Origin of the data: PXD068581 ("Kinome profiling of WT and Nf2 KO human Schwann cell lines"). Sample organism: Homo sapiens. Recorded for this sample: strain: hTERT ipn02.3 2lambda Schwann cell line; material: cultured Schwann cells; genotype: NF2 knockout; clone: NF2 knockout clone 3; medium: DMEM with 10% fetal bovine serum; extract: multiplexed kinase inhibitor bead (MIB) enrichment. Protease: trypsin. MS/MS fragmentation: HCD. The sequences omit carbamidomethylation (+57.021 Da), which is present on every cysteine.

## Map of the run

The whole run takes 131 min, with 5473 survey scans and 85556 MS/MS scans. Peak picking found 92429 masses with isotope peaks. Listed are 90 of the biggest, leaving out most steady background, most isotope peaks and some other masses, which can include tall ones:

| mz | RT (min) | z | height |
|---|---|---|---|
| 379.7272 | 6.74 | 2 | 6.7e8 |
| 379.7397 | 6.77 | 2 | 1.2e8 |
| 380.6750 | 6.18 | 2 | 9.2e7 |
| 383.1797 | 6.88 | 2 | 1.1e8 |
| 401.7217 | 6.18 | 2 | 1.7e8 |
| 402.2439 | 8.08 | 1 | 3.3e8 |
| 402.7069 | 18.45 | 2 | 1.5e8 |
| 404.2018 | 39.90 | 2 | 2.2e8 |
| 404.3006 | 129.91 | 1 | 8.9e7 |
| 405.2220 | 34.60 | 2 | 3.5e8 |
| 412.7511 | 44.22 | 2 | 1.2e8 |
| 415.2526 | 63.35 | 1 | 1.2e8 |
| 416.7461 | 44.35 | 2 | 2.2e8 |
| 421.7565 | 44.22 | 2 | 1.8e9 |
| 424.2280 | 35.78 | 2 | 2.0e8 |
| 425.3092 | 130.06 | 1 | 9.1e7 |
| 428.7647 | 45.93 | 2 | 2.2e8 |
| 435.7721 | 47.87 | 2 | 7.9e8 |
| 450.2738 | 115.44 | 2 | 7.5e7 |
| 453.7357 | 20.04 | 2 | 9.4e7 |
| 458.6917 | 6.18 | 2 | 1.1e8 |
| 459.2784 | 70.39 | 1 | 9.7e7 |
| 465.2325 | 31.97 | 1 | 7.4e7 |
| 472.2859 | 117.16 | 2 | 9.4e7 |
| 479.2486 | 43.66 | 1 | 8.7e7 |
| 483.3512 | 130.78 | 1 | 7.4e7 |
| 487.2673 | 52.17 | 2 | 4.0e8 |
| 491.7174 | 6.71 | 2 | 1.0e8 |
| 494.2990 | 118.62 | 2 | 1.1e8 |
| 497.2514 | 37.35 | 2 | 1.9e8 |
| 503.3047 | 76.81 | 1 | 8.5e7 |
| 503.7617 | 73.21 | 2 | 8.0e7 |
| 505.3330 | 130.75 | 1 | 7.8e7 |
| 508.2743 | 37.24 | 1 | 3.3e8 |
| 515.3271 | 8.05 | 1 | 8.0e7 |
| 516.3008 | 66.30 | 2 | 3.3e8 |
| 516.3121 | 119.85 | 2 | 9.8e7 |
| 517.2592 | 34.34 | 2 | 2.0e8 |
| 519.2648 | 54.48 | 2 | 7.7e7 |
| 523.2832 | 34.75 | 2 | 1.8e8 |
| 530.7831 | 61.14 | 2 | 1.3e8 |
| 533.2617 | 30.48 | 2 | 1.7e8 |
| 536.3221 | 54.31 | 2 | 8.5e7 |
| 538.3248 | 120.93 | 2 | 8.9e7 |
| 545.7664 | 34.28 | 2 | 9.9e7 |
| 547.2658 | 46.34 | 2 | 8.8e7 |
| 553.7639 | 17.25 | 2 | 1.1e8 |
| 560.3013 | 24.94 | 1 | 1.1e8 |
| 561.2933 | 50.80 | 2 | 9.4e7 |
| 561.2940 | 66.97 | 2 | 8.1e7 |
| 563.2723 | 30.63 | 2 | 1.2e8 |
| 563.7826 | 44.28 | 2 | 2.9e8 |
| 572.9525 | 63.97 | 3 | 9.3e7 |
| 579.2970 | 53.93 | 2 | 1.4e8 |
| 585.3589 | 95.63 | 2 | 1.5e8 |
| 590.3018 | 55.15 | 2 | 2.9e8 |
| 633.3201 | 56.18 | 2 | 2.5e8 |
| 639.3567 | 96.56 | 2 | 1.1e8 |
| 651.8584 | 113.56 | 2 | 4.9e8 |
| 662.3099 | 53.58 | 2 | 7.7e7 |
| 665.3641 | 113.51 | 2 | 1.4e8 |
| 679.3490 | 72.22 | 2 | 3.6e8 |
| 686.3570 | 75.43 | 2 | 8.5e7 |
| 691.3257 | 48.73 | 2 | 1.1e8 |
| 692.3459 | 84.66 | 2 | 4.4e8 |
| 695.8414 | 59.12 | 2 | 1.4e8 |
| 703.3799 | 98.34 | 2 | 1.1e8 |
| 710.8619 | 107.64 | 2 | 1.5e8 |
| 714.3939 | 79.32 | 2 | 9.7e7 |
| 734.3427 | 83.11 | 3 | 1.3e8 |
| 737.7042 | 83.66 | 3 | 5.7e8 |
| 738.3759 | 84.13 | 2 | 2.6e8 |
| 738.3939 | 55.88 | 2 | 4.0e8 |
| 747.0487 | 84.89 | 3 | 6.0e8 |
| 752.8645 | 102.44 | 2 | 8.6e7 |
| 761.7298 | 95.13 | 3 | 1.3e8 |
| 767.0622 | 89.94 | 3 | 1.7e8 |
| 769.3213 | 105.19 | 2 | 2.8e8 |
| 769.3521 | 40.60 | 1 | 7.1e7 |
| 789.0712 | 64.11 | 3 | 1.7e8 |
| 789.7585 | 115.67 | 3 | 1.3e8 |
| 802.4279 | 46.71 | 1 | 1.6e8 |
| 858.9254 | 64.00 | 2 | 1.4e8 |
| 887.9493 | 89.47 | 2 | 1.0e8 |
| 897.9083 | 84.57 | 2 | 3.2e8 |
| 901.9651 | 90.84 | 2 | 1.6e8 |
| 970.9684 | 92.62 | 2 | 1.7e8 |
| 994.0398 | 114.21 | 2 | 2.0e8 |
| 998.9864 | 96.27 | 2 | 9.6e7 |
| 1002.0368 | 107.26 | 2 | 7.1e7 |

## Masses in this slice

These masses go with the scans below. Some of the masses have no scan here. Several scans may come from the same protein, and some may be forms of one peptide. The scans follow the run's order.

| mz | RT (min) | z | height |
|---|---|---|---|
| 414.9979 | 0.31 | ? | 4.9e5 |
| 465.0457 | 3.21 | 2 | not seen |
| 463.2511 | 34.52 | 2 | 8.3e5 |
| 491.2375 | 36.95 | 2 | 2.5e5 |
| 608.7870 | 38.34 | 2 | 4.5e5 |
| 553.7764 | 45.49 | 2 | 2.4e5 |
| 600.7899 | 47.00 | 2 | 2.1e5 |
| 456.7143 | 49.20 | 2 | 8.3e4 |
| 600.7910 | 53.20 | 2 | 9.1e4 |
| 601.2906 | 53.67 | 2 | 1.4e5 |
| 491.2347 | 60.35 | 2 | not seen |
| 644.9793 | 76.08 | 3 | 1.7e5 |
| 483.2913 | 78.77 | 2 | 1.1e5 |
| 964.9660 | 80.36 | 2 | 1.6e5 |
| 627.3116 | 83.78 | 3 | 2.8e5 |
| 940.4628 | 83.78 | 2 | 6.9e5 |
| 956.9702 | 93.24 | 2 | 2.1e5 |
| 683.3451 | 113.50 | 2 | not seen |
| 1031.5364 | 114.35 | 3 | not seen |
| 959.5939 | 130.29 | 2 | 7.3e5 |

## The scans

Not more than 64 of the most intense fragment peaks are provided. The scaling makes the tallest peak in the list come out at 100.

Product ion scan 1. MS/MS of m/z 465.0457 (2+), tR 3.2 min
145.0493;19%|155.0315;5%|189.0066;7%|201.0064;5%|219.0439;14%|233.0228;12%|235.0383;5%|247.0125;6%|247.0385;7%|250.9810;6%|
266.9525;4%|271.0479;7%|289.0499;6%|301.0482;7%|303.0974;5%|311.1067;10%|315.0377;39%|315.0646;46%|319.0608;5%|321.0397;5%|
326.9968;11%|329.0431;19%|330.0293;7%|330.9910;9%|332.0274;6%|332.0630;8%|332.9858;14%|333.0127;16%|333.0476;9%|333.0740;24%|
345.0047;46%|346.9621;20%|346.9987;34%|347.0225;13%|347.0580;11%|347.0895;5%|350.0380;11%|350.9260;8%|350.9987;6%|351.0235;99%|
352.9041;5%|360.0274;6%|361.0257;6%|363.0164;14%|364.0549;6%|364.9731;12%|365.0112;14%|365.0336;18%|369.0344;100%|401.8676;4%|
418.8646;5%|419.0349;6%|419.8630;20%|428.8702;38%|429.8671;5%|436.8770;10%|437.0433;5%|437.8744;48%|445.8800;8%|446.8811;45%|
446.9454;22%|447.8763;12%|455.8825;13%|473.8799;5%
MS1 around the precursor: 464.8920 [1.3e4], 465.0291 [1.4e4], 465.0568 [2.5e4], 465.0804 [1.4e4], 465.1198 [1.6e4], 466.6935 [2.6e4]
Best hit: not identified

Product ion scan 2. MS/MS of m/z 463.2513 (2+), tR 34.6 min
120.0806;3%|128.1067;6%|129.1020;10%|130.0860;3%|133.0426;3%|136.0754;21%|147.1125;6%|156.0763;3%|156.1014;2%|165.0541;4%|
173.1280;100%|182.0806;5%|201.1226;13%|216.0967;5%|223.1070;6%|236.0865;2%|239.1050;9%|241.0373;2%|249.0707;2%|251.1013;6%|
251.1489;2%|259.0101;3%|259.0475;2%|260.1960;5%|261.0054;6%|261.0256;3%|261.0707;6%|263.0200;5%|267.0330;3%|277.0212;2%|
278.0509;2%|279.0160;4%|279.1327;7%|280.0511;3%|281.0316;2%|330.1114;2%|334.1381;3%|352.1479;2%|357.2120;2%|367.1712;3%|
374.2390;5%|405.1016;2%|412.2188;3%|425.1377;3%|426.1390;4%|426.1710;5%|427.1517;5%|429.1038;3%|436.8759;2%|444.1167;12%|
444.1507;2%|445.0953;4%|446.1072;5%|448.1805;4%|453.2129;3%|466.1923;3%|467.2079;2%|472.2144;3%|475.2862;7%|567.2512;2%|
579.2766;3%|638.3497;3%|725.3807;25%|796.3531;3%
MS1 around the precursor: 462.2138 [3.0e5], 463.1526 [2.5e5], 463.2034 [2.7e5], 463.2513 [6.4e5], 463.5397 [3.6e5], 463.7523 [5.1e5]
Best hit: TVSYTNLK, probability 0.99
Marked peaks: 147.1125 [y_1+]; 260.1960 [y_2+]; 374.2390 [y_3+]; 475.2862 [y_4+]; 638.3497 [y_5+]; 725.3807 [y_6+]; 201.1226 [b_2+]; 129.1020 [y_1-H2O+]; 130.0860 [y_1-NH3+]; 357.2120 [y_3-NH3+]; 173.1280 [a_2+]; 216.0967 [int TN]; 223.1070 [int SY-CO]; 251.1013 [int SY]; 334.1381 [int SYT-H2O]; 352.1479 [int SYT]; 466.1923 [int SYTN]; 136.0754 [imm(Y)]

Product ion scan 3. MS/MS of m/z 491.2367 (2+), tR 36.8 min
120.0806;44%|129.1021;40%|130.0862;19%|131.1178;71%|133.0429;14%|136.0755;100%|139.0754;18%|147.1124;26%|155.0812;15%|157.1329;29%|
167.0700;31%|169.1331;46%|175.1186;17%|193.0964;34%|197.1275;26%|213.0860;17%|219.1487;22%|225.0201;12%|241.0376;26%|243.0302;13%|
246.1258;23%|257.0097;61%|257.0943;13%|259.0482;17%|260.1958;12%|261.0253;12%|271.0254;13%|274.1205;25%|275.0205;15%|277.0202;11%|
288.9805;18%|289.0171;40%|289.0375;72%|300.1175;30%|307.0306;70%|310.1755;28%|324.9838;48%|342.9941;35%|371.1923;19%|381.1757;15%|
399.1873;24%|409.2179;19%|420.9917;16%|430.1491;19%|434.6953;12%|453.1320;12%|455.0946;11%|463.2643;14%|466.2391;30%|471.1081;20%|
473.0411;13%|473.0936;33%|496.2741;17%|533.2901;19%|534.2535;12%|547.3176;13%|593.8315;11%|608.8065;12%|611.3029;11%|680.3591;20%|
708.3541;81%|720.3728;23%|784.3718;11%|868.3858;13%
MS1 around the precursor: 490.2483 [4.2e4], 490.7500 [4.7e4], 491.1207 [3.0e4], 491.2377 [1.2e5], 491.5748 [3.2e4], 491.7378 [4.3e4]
Best hit: ICPDSVYK, probability 0.99
Marked peaks: 147.1124 [y_1+]; 310.1755 [y_2+]; 496.2741 [y_4+]; 611.3029 [y_5+]; 708.3541 [y_6+]; 868.3858 [y_7+]; 434.6953 [y_7++]; 274.1205 [b_2+]; 129.1021 [y_1-H2O+]; 130.0862 [y_1-NH3+]; 246.1258 [a_2+]; 300.1175 [int PDS]; 399.1873 [int PDSV]; 133.0429 [imm(C(cam))]; 136.0755 [imm(Y)]

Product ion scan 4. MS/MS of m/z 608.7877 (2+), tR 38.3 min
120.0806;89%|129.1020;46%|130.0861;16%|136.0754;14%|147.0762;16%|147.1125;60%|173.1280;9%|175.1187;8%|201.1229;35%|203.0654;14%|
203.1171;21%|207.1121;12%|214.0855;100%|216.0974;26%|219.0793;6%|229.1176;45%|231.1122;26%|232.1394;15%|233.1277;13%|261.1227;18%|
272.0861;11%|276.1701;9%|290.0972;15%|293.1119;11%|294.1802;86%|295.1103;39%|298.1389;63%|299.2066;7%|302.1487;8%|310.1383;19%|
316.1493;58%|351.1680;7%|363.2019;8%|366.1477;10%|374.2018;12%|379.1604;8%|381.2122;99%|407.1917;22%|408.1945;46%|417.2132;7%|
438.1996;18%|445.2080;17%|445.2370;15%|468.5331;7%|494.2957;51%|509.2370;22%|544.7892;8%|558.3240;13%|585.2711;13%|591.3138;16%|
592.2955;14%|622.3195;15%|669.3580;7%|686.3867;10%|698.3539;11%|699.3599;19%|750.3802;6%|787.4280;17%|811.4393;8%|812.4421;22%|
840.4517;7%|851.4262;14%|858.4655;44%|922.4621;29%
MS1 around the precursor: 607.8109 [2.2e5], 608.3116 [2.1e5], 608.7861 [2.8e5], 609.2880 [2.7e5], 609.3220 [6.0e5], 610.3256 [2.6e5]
Best hit: FM[+15.9949]ATQIASGM[+15.9949]K, probability 0.99
Marked peaks: 147.1125 [y_1+]; 351.1680 [y_3+]; 438.1996 [y_4+]; 509.2370 [y_5+]; 622.3195 [y_6+]; 750.3802 [y_7+]; 851.4262 [y_8+]; 922.4621 [y_9+]; 295.1103 [b_2+]; 366.1477 [b_3+]; 129.1020 [y_1-H2O+]; 130.0861 [y_1-NH3+]; 374.2018 [y_4-CH4SO+]; 445.2370 [y_5-CH4SO+]; 558.3240 [y_6-CH4SO+]; 787.4280 [y_8-CH4SO+]; 417.2132 [y_8-H2O++]; 858.4655 [y_9-CH4SO+]; 231.1122 [b_2-CH4SO+]; 302.1487 [b_3-CH4SO+]; 216.0974 [int ASG]; 120.0806 [imm(F)]
Likely interfering peptide: SDSILLTHDGR (2+), giving 175.1187 [y_1+]; 203.0654 [b_2+]; 232.1394 [y_2+]; 290.0972 [b_3+]; 585.2711 [y_5+]; 698.3539 [y_6+]; 811.4393 [y_7+]

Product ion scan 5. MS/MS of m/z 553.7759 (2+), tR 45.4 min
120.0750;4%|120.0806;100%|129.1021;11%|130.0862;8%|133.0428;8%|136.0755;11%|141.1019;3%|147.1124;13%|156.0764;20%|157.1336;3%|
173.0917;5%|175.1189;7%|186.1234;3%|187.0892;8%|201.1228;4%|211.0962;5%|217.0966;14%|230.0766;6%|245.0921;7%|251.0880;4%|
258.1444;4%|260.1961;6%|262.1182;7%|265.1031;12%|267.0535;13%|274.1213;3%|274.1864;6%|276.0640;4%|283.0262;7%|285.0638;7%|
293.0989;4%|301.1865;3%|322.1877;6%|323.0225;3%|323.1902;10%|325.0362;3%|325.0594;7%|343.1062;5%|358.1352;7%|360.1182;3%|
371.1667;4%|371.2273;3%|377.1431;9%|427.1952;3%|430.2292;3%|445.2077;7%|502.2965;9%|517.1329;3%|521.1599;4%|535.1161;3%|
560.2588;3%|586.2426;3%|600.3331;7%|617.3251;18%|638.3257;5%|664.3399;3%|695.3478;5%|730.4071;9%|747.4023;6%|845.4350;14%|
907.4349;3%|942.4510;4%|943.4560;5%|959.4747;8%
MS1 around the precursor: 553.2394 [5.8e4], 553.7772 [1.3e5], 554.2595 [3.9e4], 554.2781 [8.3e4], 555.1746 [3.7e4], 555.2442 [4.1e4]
Best hit: FNDLDNQIK, probability 0.99
Marked peaks: 147.1124 [y_1+]; 260.1961 [y_2+]; 502.2965 [y_4+]; 617.3251 [y_5+]; 730.4071 [y_6+]; 845.4350 [y_7+]; 959.4747 [y_8+]; 262.1182 [b_2+]; 377.1431 [b_3+]; 129.1021 [y_1-H2O+]; 130.0862 [y_1-NH3+]; 371.2273 [y_3-NH3+]; 942.4510 [y_8-NH3+]; 245.0921 [b_2-NH3+]; 360.1182 [b_3-NH3+]; 230.0766 [int ND]; 358.1352 [int DNQ]; 120.0806 [imm(F)]; 943.4560 [y_8-NH3+ isotope]

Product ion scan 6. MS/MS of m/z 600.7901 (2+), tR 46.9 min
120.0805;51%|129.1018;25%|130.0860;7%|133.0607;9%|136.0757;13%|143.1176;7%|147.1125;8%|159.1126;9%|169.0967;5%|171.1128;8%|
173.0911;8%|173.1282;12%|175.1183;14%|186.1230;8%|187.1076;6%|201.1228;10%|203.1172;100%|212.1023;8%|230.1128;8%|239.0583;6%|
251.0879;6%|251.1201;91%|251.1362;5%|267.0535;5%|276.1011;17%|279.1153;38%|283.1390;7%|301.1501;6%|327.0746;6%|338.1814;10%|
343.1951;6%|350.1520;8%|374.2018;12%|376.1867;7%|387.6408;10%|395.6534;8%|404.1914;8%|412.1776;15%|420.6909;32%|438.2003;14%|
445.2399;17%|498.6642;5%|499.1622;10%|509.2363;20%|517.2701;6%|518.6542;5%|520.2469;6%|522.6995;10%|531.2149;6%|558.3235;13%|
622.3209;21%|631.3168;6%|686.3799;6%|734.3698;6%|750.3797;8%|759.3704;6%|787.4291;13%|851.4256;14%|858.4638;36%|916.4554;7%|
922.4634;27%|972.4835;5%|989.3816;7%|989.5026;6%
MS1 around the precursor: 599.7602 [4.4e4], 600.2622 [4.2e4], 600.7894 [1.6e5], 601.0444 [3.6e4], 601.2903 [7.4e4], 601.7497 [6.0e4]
Against scan 4, the neutral mass is about 16.00 Da lighter. Recurring here: that scan's y_1+, y_4+, y_5+, y_6+, y_7+, y_8+ and y_9+. Moved by the same mass: scan 4's b_2+ to 279.1153, b_3+ to 350.1520.
Best hit: FMATQIASGM[+15.9949]K, probability 0.99
Marked peaks: 147.1125 [y_1+]; 438.2003 [y_4+]; 509.2363 [y_5+]; 622.3209 [y_6+]; 750.3797 [y_7+]; 851.4256 [y_8+]; 922.4634 [y_9+]; 279.1153 [b_2+]; 350.1520 [b_3+]; 129.1018 [y_1-H2O+]; 130.0860 [y_1-NH3+]; 374.2018 [y_4-CH4SO+]; 445.2399 [y_5-CH4SO+]; 558.3235 [y_6-CH4SO+]; 686.3799 [y_7-CH4SO+]; 787.4291 [y_8-CH4SO+]; 858.4638 [y_9-CH4SO+]; 989.5026 [y_10-CH4SO+]; 251.1201 [a_2+]; 283.1390 [int ATQ-H2O]; 301.1501 [int ATQ]; 343.1951 [int TQI]; 120.0805 [imm(F)]

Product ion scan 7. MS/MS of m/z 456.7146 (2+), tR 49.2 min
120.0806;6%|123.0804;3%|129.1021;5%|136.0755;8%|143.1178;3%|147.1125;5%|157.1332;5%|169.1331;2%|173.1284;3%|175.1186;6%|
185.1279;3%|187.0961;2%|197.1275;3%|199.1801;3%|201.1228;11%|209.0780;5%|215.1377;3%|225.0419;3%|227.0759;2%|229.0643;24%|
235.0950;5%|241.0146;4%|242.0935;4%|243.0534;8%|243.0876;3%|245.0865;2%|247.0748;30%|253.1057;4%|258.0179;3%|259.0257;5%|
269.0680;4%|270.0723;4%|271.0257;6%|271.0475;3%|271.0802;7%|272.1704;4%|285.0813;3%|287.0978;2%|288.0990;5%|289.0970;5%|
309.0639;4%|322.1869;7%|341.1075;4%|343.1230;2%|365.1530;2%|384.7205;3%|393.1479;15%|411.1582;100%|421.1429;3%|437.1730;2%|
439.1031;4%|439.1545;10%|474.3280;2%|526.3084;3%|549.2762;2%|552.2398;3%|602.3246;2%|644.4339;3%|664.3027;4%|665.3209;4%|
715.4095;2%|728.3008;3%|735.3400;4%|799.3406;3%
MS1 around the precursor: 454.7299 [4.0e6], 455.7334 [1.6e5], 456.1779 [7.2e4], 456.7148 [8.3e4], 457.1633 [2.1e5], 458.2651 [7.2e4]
Best hit: IADFGM[+15.9949]SR, probability 0.90
Marked peaks: 175.1186 [y_1+]; 728.3008 [y_6+]; 799.3406 [y_7+]; 185.1279 [b_2+]; 549.2762 [y_5-CH4SO+]; 664.3027 [y_6-CH4SO+]; 735.3400 [y_7-CH4SO+]; 157.1332 [a_2+]; 120.0806 [imm(F)]

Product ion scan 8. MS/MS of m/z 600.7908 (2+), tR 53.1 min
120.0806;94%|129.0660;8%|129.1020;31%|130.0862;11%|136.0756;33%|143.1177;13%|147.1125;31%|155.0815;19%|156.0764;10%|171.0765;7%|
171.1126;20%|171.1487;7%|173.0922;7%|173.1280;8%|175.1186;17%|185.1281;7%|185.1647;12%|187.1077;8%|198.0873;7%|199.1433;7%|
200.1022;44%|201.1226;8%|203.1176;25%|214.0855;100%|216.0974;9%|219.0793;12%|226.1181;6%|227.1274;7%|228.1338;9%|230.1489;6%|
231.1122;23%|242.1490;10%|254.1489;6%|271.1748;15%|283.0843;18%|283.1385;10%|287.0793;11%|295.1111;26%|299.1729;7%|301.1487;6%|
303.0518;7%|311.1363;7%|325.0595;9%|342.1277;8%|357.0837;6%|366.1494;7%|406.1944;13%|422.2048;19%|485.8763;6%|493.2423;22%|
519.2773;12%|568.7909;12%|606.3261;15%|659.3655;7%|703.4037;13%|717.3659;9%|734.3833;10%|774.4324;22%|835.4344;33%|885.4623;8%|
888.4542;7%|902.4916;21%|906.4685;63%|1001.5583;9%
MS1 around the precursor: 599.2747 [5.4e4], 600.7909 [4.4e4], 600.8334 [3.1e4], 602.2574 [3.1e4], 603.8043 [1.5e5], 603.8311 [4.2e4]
Compared with scan 4, the neutral mass is about 15.99 Da lighter. The peaks in common include that scan's b_2+, b_3+ and y_1+. Moved by the same mass: that scan's y_4+ to 422.2048, y_5+ to 493.2423, y_6+ to 606.3261, y_7+ to 734.3833, y_8+ to 835.4344.
Best hit: FM[+15.9949]ATQIASGMK, probability 0.99
Marked peaks: 147.1125 [y_1+]; 422.2048 [y_4+]; 493.2423 [y_5+]; 606.3261 [y_6+]; 734.3833 [y_7+]; 835.4344 [y_8+]; 906.4685 [y_9+]; 295.1111 [b_2+]; 366.1494 [b_3+]; 129.1020 [y_1-H2O+]; 130.0862 [y_1-NH3+]; 888.4542 [y_9-H2O+]; 231.1122 [b_2-CH4SO+]; 568.7909 [precursor-CH4SO++]; 198.0873 [int ASG-H2O]; 216.0974 [int ASG]; 283.1385 [int ATQ-H2O]; 301.1487 [int ATQ]; 120.0806 [imm(F)]

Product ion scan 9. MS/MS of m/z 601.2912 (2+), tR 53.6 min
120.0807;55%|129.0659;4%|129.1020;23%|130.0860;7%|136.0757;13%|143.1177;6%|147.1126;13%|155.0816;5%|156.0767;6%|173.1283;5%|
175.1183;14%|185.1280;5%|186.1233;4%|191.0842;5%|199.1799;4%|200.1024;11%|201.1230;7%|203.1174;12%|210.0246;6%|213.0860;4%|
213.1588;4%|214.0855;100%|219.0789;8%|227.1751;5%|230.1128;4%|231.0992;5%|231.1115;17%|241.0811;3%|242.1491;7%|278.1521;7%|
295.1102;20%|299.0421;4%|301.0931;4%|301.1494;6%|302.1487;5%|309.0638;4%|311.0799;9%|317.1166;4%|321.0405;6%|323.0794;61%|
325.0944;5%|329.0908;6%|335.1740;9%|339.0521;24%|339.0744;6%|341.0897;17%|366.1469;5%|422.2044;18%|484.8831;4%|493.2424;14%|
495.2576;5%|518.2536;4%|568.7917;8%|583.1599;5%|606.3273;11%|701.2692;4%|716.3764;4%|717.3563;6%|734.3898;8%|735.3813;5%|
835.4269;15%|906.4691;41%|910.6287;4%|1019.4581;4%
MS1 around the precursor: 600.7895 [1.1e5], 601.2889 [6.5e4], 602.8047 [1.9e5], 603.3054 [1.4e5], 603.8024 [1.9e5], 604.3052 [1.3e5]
Best hit: FM[+15.9949]ATQIASGMK picked at isotope +1, probability 0.99
Marked peaks: 147.1126 [y_1+]; 278.1521 [y_2+]; 335.1740 [y_3+]; 422.2044 [y_4+]; 493.2424 [y_5+]; 606.3273 [y_6+]; 734.3898 [y_7+]; 835.4269 [y_8+]; 906.4691 [y_9+]; 295.1102 [b_2+]; 366.1469 [b_3+]; 129.1020 [y_1-H2O+]; 130.0860 [y_1-NH3+]; 716.3764 [y_7-H2O+]; 717.3563 [y_7-NH3+]; 518.2536 [y_10-H2O++]; 231.1115 [b_2-CH4SO+]; 302.1487 [b_3-CH4SO+]; 568.7917 [precursor-CH4SO++]; 301.1494 [int ATQ]; 120.0807 [imm(F)]

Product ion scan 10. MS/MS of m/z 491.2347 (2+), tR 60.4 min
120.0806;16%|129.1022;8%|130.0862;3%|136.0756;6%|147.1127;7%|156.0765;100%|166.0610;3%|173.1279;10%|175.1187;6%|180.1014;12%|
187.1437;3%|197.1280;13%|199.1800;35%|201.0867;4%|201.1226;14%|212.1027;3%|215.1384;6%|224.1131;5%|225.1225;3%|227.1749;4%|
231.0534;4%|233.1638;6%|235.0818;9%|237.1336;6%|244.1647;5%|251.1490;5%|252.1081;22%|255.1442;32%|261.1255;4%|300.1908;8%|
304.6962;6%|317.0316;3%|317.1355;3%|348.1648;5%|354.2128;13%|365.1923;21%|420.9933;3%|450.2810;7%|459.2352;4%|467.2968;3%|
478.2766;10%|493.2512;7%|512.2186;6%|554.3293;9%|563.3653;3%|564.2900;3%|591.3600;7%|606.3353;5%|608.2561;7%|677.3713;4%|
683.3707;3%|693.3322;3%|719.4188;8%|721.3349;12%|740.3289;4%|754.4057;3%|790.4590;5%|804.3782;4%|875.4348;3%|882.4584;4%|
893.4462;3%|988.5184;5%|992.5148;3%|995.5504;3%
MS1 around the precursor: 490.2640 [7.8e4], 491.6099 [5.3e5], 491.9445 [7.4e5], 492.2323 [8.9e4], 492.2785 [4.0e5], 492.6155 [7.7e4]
Best hit: LM[+15.9949]LSCWR, probability 0.90
Marked peaks: 175.1187 [y_1+]; 608.2561 [y_4+]; 721.3349 [y_5+]; 261.1255 [b_2+]; 804.3782 [y_6-CH4SO+]; 197.1280 [b_2-CH4SO+]; 459.2352 [precursor-CH4SO++]

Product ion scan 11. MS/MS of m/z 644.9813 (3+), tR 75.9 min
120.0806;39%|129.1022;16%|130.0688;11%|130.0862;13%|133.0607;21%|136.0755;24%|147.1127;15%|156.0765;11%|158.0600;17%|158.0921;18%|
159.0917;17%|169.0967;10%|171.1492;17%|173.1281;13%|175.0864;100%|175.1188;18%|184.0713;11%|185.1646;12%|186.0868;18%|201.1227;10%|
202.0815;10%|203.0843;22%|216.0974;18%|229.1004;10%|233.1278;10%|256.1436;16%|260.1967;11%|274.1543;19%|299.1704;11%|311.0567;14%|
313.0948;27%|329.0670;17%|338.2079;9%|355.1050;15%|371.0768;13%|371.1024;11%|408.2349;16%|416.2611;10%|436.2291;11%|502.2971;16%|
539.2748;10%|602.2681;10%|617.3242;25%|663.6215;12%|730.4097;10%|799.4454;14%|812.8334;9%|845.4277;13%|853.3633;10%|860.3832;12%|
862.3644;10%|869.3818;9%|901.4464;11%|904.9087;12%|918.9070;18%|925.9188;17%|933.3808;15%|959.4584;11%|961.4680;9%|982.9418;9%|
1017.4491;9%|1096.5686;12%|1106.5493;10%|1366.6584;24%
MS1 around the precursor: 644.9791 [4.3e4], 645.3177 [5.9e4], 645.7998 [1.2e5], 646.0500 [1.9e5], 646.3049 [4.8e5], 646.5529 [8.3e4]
Compared with scan 5, the neutral mass is about 826.38 Da heavier. Recurring here: that scan's y_1+, y_2+, y_4+, y_5+, y_6+ and y_7+.
Best hit: MALNHPYFNDLDNQIK, probability 0.99
Marked peaks: 147.1127 [y_1+]; 260.1967 [y_2+]; 502.2971 [y_4+]; 617.3242 [y_5+]; 730.4097 [y_6+]; 845.4277 [y_7+]; 1106.5493 [y_9+]; 1366.6584 [y_11+]; 901.4464 [y_15++]; 203.0843 [b_2+]; 602.2681 [b_10++]; 129.1022 [y_1-H2O+]; 130.0862 [y_1-NH3+]; 299.1704 [int ALN]; 436.2291 [int ALNH]; 120.0806 [imm(F)]; 136.0755 [imm(Y)]

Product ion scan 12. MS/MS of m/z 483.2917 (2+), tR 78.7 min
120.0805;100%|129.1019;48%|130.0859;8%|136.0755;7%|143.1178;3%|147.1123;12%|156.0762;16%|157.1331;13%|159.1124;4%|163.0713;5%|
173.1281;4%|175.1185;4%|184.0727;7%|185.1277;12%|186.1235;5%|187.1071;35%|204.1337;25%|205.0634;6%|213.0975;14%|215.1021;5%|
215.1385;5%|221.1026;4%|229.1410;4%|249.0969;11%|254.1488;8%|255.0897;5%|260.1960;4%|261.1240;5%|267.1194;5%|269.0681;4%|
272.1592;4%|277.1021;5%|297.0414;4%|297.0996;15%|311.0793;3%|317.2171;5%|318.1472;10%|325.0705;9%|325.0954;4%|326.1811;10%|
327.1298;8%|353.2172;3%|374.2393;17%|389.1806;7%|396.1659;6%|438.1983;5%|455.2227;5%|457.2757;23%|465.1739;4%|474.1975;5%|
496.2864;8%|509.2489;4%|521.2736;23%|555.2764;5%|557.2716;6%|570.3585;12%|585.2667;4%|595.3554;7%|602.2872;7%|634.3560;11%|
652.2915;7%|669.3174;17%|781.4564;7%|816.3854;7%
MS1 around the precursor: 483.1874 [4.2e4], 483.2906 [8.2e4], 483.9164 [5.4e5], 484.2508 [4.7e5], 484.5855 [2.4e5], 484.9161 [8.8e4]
Best hit: IASVVGILGH, probability 0.99
Marked peaks: 156.0762 [y_1+]; 213.0975 [y_2+]; 326.1811 [y_3+]; 496.2864 [y_5+]; 595.3554 [y_6+]; 781.4564 [y_8+]; 185.1277 [b_2+]; 272.1592 [b_3+]; 254.1488 [b_3-H2O+]; 353.2172 [b_4-H2O+]; 157.1331 [a_2+]

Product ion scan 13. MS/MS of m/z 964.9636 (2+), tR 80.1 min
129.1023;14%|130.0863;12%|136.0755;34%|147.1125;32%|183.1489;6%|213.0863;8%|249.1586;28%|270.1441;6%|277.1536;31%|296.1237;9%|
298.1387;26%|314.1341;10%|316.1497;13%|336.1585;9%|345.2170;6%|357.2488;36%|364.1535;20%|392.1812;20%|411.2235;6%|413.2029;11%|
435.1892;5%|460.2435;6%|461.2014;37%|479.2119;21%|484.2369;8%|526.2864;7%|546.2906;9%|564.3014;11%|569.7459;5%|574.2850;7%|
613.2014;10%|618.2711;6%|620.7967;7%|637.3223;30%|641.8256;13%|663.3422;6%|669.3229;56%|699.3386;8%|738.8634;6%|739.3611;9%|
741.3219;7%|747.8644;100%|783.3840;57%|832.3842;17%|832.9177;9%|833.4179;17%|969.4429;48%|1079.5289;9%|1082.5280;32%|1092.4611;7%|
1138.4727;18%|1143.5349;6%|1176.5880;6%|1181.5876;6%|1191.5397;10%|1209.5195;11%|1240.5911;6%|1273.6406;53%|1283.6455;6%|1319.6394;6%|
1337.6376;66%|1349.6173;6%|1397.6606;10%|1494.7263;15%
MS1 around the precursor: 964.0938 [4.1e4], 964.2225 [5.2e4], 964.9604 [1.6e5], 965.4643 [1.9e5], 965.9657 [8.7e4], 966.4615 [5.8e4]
Best hit: YLDSIPPGQYM[+15.9949]DSSLVK, probability 0.90
Marked peaks: 147.1125 [y_1+]; 1143.5349 [y_10+]; 1240.5911 [y_11+]; 620.7967 [y_11++]; 1337.6376 [y_12+]; 669.3229 [y_12++]; 277.1536 [b_2+]; 392.1812 [b_3+]; 479.2119 [b_4+]; 129.1023 [y_1-H2O+]; 130.0863 [y_1-NH3+]; 1079.5289 [y_10-CH4SO+]; 1176.5880 [y_11-CH4SO+]; 1273.6406 [y_12-CH4SO+]; 1319.6394 [y_12-H2O+]; 637.3223 [y_12-CH4SO++]; 461.2014 [b_4-H2O+]; 574.2850 [b_5-H2O+]; 249.1586 [a_2+]; 298.1387 [int LDS-H2O]; 316.1497 [int LDS]; 413.2029 [int DSIP]; 136.0755 [imm(Y)]

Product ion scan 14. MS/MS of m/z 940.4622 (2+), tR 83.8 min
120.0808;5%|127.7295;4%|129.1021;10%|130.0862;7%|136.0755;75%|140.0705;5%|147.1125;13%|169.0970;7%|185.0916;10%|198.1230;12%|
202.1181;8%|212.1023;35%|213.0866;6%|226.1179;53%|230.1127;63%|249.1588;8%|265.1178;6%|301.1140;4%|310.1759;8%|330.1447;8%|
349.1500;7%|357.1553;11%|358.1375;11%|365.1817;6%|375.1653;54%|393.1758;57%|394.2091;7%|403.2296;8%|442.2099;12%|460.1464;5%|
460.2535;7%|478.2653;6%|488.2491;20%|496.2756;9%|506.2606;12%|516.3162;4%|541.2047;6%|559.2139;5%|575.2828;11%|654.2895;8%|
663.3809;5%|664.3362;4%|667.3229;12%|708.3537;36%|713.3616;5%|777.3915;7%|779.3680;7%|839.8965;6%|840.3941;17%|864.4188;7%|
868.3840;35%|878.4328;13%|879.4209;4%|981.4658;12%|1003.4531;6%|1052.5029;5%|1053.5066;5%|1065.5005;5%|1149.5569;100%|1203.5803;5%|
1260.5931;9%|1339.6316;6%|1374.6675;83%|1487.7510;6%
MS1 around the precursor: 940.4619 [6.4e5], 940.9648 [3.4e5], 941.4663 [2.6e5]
Against scan 3, the neutral mass is about 898.45 Da heavier. The peaks in common include scan 3's y_1+, y_2+, y_4+, y_6+ and y_7+.
Best hit: QTYLPQPAICPDSVYK, probability 0.99
Marked peaks: 147.1125 [y_1+]; 310.1759 [y_2+]; 496.2756 [y_4+]; 708.3537 [y_6+]; 868.3840 [y_7+]; 981.4658 [y_8+]; 1052.5029 [y_9+]; 1149.5569 [y_10+]; 575.2828 [y_10++]; 1374.6675 [y_12+]; 1487.7510 [y_13+]; 230.1127 [b_2+]; 393.1758 [b_3+]; 506.2606 [b_4+]; 129.1021 [y_1-H2O+]; 130.0862 [y_1-NH3+]; 478.2653 [y_4-H2O+]; 1260.5931 [y_11-NH3+]; 212.1023 [b_2-H2O+]; 213.0866 [b_2-NH3+]; 375.1653 [b_3-H2O+]; 488.2491 [b_4-H2O+]; 713.3616 [b_6-H2O+]; 202.1181 [a_2+]; 365.1817 [a_3+]; 169.0970 [int PA]; 198.1230 [int PQ-CO]; 226.1179 [int PQ]; 265.1178 [int TY]; 394.2091 [int PQPA]; 442.2099 [int PAIC]; 460.1464 [int CPDS]; 654.2895 [int PAICPD]; 667.3229 [int PQPAIC]; 136.0755 [imm(Y)]; 1053.5066 [y_9+ isotope]

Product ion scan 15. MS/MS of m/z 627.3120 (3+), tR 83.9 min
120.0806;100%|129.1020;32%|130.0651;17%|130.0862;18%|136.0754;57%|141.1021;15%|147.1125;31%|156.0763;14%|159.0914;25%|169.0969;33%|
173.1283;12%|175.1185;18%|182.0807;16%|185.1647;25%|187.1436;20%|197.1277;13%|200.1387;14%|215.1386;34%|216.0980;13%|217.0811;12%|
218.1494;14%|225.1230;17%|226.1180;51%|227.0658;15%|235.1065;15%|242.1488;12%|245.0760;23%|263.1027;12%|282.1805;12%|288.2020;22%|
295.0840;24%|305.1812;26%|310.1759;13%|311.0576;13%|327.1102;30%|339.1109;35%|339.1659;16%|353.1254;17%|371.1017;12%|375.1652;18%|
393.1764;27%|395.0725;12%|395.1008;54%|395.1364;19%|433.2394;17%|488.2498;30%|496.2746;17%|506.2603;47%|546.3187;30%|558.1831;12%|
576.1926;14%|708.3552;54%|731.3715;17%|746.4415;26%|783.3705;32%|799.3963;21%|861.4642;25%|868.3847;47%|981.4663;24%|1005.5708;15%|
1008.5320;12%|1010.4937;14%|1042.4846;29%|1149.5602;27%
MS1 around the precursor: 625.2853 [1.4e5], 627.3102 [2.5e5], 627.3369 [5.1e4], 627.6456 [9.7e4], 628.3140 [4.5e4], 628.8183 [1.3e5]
Same neutral mass as scan 14, at another charge and at about the same time. Shared peaks include that scan's b_4+, y_1+, y_2+, y_4+, y_6+, y_7+, y_8+ and y_10+.
Best hit: QTYLPQPAICPDSVYK, probability 0.99
Marked peaks: 147.1125 [y_1+]; 310.1759 [y_2+]; 496.2746 [y_4+]; 708.3552 [y_6+]; 868.3847 [y_7+]; 981.4663 [y_8+]; 1149.5602 [y_10+]; 393.1764 [b_3+]; 506.2603 [b_4+]; 731.3715 [b_6+]; 129.1020 [y_1-H2O+]; 130.0862 [y_1-NH3+]; 375.1652 [b_3-H2O+]; 488.2498 [b_4-H2O+]; 282.1805 [int PAI]; 136.0754 [imm(Y)]

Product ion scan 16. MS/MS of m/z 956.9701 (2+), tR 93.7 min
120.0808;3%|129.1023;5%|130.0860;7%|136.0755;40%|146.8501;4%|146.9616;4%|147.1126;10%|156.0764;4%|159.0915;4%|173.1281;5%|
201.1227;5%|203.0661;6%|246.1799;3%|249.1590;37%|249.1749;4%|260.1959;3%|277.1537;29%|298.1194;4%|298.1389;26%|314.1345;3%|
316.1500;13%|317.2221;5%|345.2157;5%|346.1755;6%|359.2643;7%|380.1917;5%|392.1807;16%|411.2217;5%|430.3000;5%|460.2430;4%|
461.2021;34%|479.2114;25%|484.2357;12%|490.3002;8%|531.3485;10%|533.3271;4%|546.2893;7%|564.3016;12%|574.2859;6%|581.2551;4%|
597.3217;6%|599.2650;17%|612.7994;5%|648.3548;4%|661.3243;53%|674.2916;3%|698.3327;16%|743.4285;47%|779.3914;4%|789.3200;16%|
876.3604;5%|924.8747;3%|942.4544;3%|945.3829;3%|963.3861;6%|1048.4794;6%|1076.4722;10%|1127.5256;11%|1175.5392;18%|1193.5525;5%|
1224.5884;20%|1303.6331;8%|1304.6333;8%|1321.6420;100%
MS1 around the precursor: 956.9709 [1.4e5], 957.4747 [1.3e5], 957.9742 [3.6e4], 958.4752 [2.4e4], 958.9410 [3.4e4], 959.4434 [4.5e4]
Relative to scan 13, the neutral mass is about 15.99 Da lighter. Recurring here: that scan's b_2+, b_3+, b_4+ and y_1+. Shifted by that mass, divided by the ion's charge: that scan's y_11+ to 1224.5884, y_11++ to 612.7994, y_12+ to 1321.6420, y_12++ to 661.3243.
Best hit: YLDSIPPGQYMDSSLVK, probability 0.99
Marked peaks: 147.1126 [y_1+]; 246.1799 [y_2+]; 359.2643 [y_3+]; 533.3271 [y_5+]; 648.3548 [y_6+]; 779.3914 [y_7+]; 942.4544 [y_8+]; 1224.5884 [y_11+]; 612.7994 [y_11++]; 1321.6420 [y_12+]; 661.3243 [y_12++]; 277.1537 [b_2+]; 392.1807 [b_3+]; 479.2114 [b_4+]; 129.1023 [y_1-H2O+]; 130.0860 [y_1-NH3+]; 1303.6331 [y_12-H2O+]; 461.2021 [b_4-H2O+]; 574.2859 [b_5-H2O+]; 249.1590 [a_2+]; 173.1281 [int SI-CO]; 201.1227 [int SI]; 203.0661 [int DS]; 298.1389 [int LDS-H2O]; 316.1500 [int LDS]; 380.1917 [int PPGQ]; 674.2916 [int PPGQYM]; 136.0755 [imm(Y)]; 1304.6333 [y_12-H2O+ isotope]

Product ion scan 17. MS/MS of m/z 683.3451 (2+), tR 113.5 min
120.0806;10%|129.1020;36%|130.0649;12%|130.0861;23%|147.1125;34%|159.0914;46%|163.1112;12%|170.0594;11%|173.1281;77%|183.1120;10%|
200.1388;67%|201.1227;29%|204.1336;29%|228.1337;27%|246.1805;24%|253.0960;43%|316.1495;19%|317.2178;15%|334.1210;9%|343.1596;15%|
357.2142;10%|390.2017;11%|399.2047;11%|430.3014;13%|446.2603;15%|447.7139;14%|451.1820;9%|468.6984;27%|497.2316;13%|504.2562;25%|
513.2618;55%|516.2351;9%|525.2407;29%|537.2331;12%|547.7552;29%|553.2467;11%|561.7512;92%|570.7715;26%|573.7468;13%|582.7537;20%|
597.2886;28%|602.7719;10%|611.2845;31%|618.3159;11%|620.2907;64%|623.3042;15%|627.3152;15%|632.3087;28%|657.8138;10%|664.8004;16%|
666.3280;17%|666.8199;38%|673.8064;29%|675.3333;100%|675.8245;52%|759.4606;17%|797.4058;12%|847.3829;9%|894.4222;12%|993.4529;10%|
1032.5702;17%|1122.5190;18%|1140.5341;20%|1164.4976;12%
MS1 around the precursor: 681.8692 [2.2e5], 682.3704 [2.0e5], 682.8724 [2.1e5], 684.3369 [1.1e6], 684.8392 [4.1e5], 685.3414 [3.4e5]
Best hit: WM[+15.9949]SWESILLGK, probability 0.90
Marked peaks: 147.1125 [y_1+]; 204.1336 [y_2+]; 317.2178 [y_3+]; 430.3014 [y_4+]; 759.4606 [y_7+]; 1032.5702 [y_9+]; 334.1210 [b_2+]; 129.1020 [y_1-H2O+]; 130.0861 [y_1-NH3+]; 159.0914 [imm(W)]

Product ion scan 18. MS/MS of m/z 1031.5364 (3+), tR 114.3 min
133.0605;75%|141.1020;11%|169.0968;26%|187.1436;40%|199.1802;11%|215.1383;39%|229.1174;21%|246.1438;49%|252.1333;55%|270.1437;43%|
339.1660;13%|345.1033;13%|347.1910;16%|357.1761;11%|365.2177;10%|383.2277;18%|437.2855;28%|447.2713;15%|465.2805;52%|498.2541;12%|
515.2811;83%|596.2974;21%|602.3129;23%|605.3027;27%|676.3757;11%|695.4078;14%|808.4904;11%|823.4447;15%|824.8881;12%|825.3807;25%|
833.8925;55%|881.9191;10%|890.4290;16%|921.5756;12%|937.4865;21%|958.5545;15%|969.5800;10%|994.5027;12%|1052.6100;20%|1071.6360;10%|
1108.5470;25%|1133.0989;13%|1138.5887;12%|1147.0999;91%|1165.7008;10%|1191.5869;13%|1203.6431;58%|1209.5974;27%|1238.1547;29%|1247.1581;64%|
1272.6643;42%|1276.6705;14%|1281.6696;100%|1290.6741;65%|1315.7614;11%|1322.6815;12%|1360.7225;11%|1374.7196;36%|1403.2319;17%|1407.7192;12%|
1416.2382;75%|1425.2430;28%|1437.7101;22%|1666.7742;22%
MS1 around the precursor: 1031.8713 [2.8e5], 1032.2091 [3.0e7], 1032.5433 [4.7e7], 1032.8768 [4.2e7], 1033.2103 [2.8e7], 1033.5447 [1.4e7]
Best hit: no peptide assigned

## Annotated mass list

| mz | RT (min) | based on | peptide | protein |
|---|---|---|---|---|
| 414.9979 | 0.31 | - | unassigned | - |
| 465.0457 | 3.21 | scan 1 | unassigned | - |
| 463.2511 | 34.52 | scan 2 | TVSYTNLK | DDR2 |
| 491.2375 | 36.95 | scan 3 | ICPDSVYK | DDR2 |
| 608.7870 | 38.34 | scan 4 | FM[+15.9949]ATQIASGM[+15.9949]K | DDR2 |
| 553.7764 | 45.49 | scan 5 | FNDLDNQIK | CDK1 |
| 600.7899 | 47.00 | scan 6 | FMATQIASGM[+15.9949]K | DDR2 |
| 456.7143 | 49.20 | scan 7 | IADFGM[+15.9949]SR | DDR2 (or a close relative) |
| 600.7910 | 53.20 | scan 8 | FM[+15.9949]ATQIASGMK | DDR2 |
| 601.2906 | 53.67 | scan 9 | FM[+15.9949]ATQIASGMK picked at isotope +1 | DDR2 |
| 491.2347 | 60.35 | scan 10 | LM[+15.9949]LSCWR | DDR2 |
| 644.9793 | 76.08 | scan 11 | MALNHPYFNDLDNQIK | CDK1 |
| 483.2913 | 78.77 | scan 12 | IASVVGILGH | INTS5 |
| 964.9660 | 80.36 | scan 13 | YLDSIPPGQYM[+15.9949]DSSLVK | CDK1 |
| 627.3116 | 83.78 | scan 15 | QTYLPQPAICPDSVYK | DDR2 |
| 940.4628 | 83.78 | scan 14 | QTYLPQPAICPDSVYK | DDR2 |
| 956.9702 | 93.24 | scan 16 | YLDSIPPGQYMDSSLVK | CDK1 |
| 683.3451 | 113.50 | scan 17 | WM[+15.9949]SWESILLGK | DDR2 |
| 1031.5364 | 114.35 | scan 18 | unassigned | - |
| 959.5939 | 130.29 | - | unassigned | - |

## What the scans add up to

- Scans 2, 3, 4, 6, 7, 8, 9, 10, 14, 15 and 17: 7 peptides of Discoidin domain-containing receptor 2 (DDR2, Q16832). These scans cover residues 681-699, 726-733, 753-763 and 811-833 of its 855 residues. 1 of the peptides could also come from a close relative.
- Scans 5, 11, 13 and 16: 3 peptides of Cyclin-dependent kinase 1 (CDK1, P06493). These scans cover residues 90-106 and 280-295 of its 297 residues.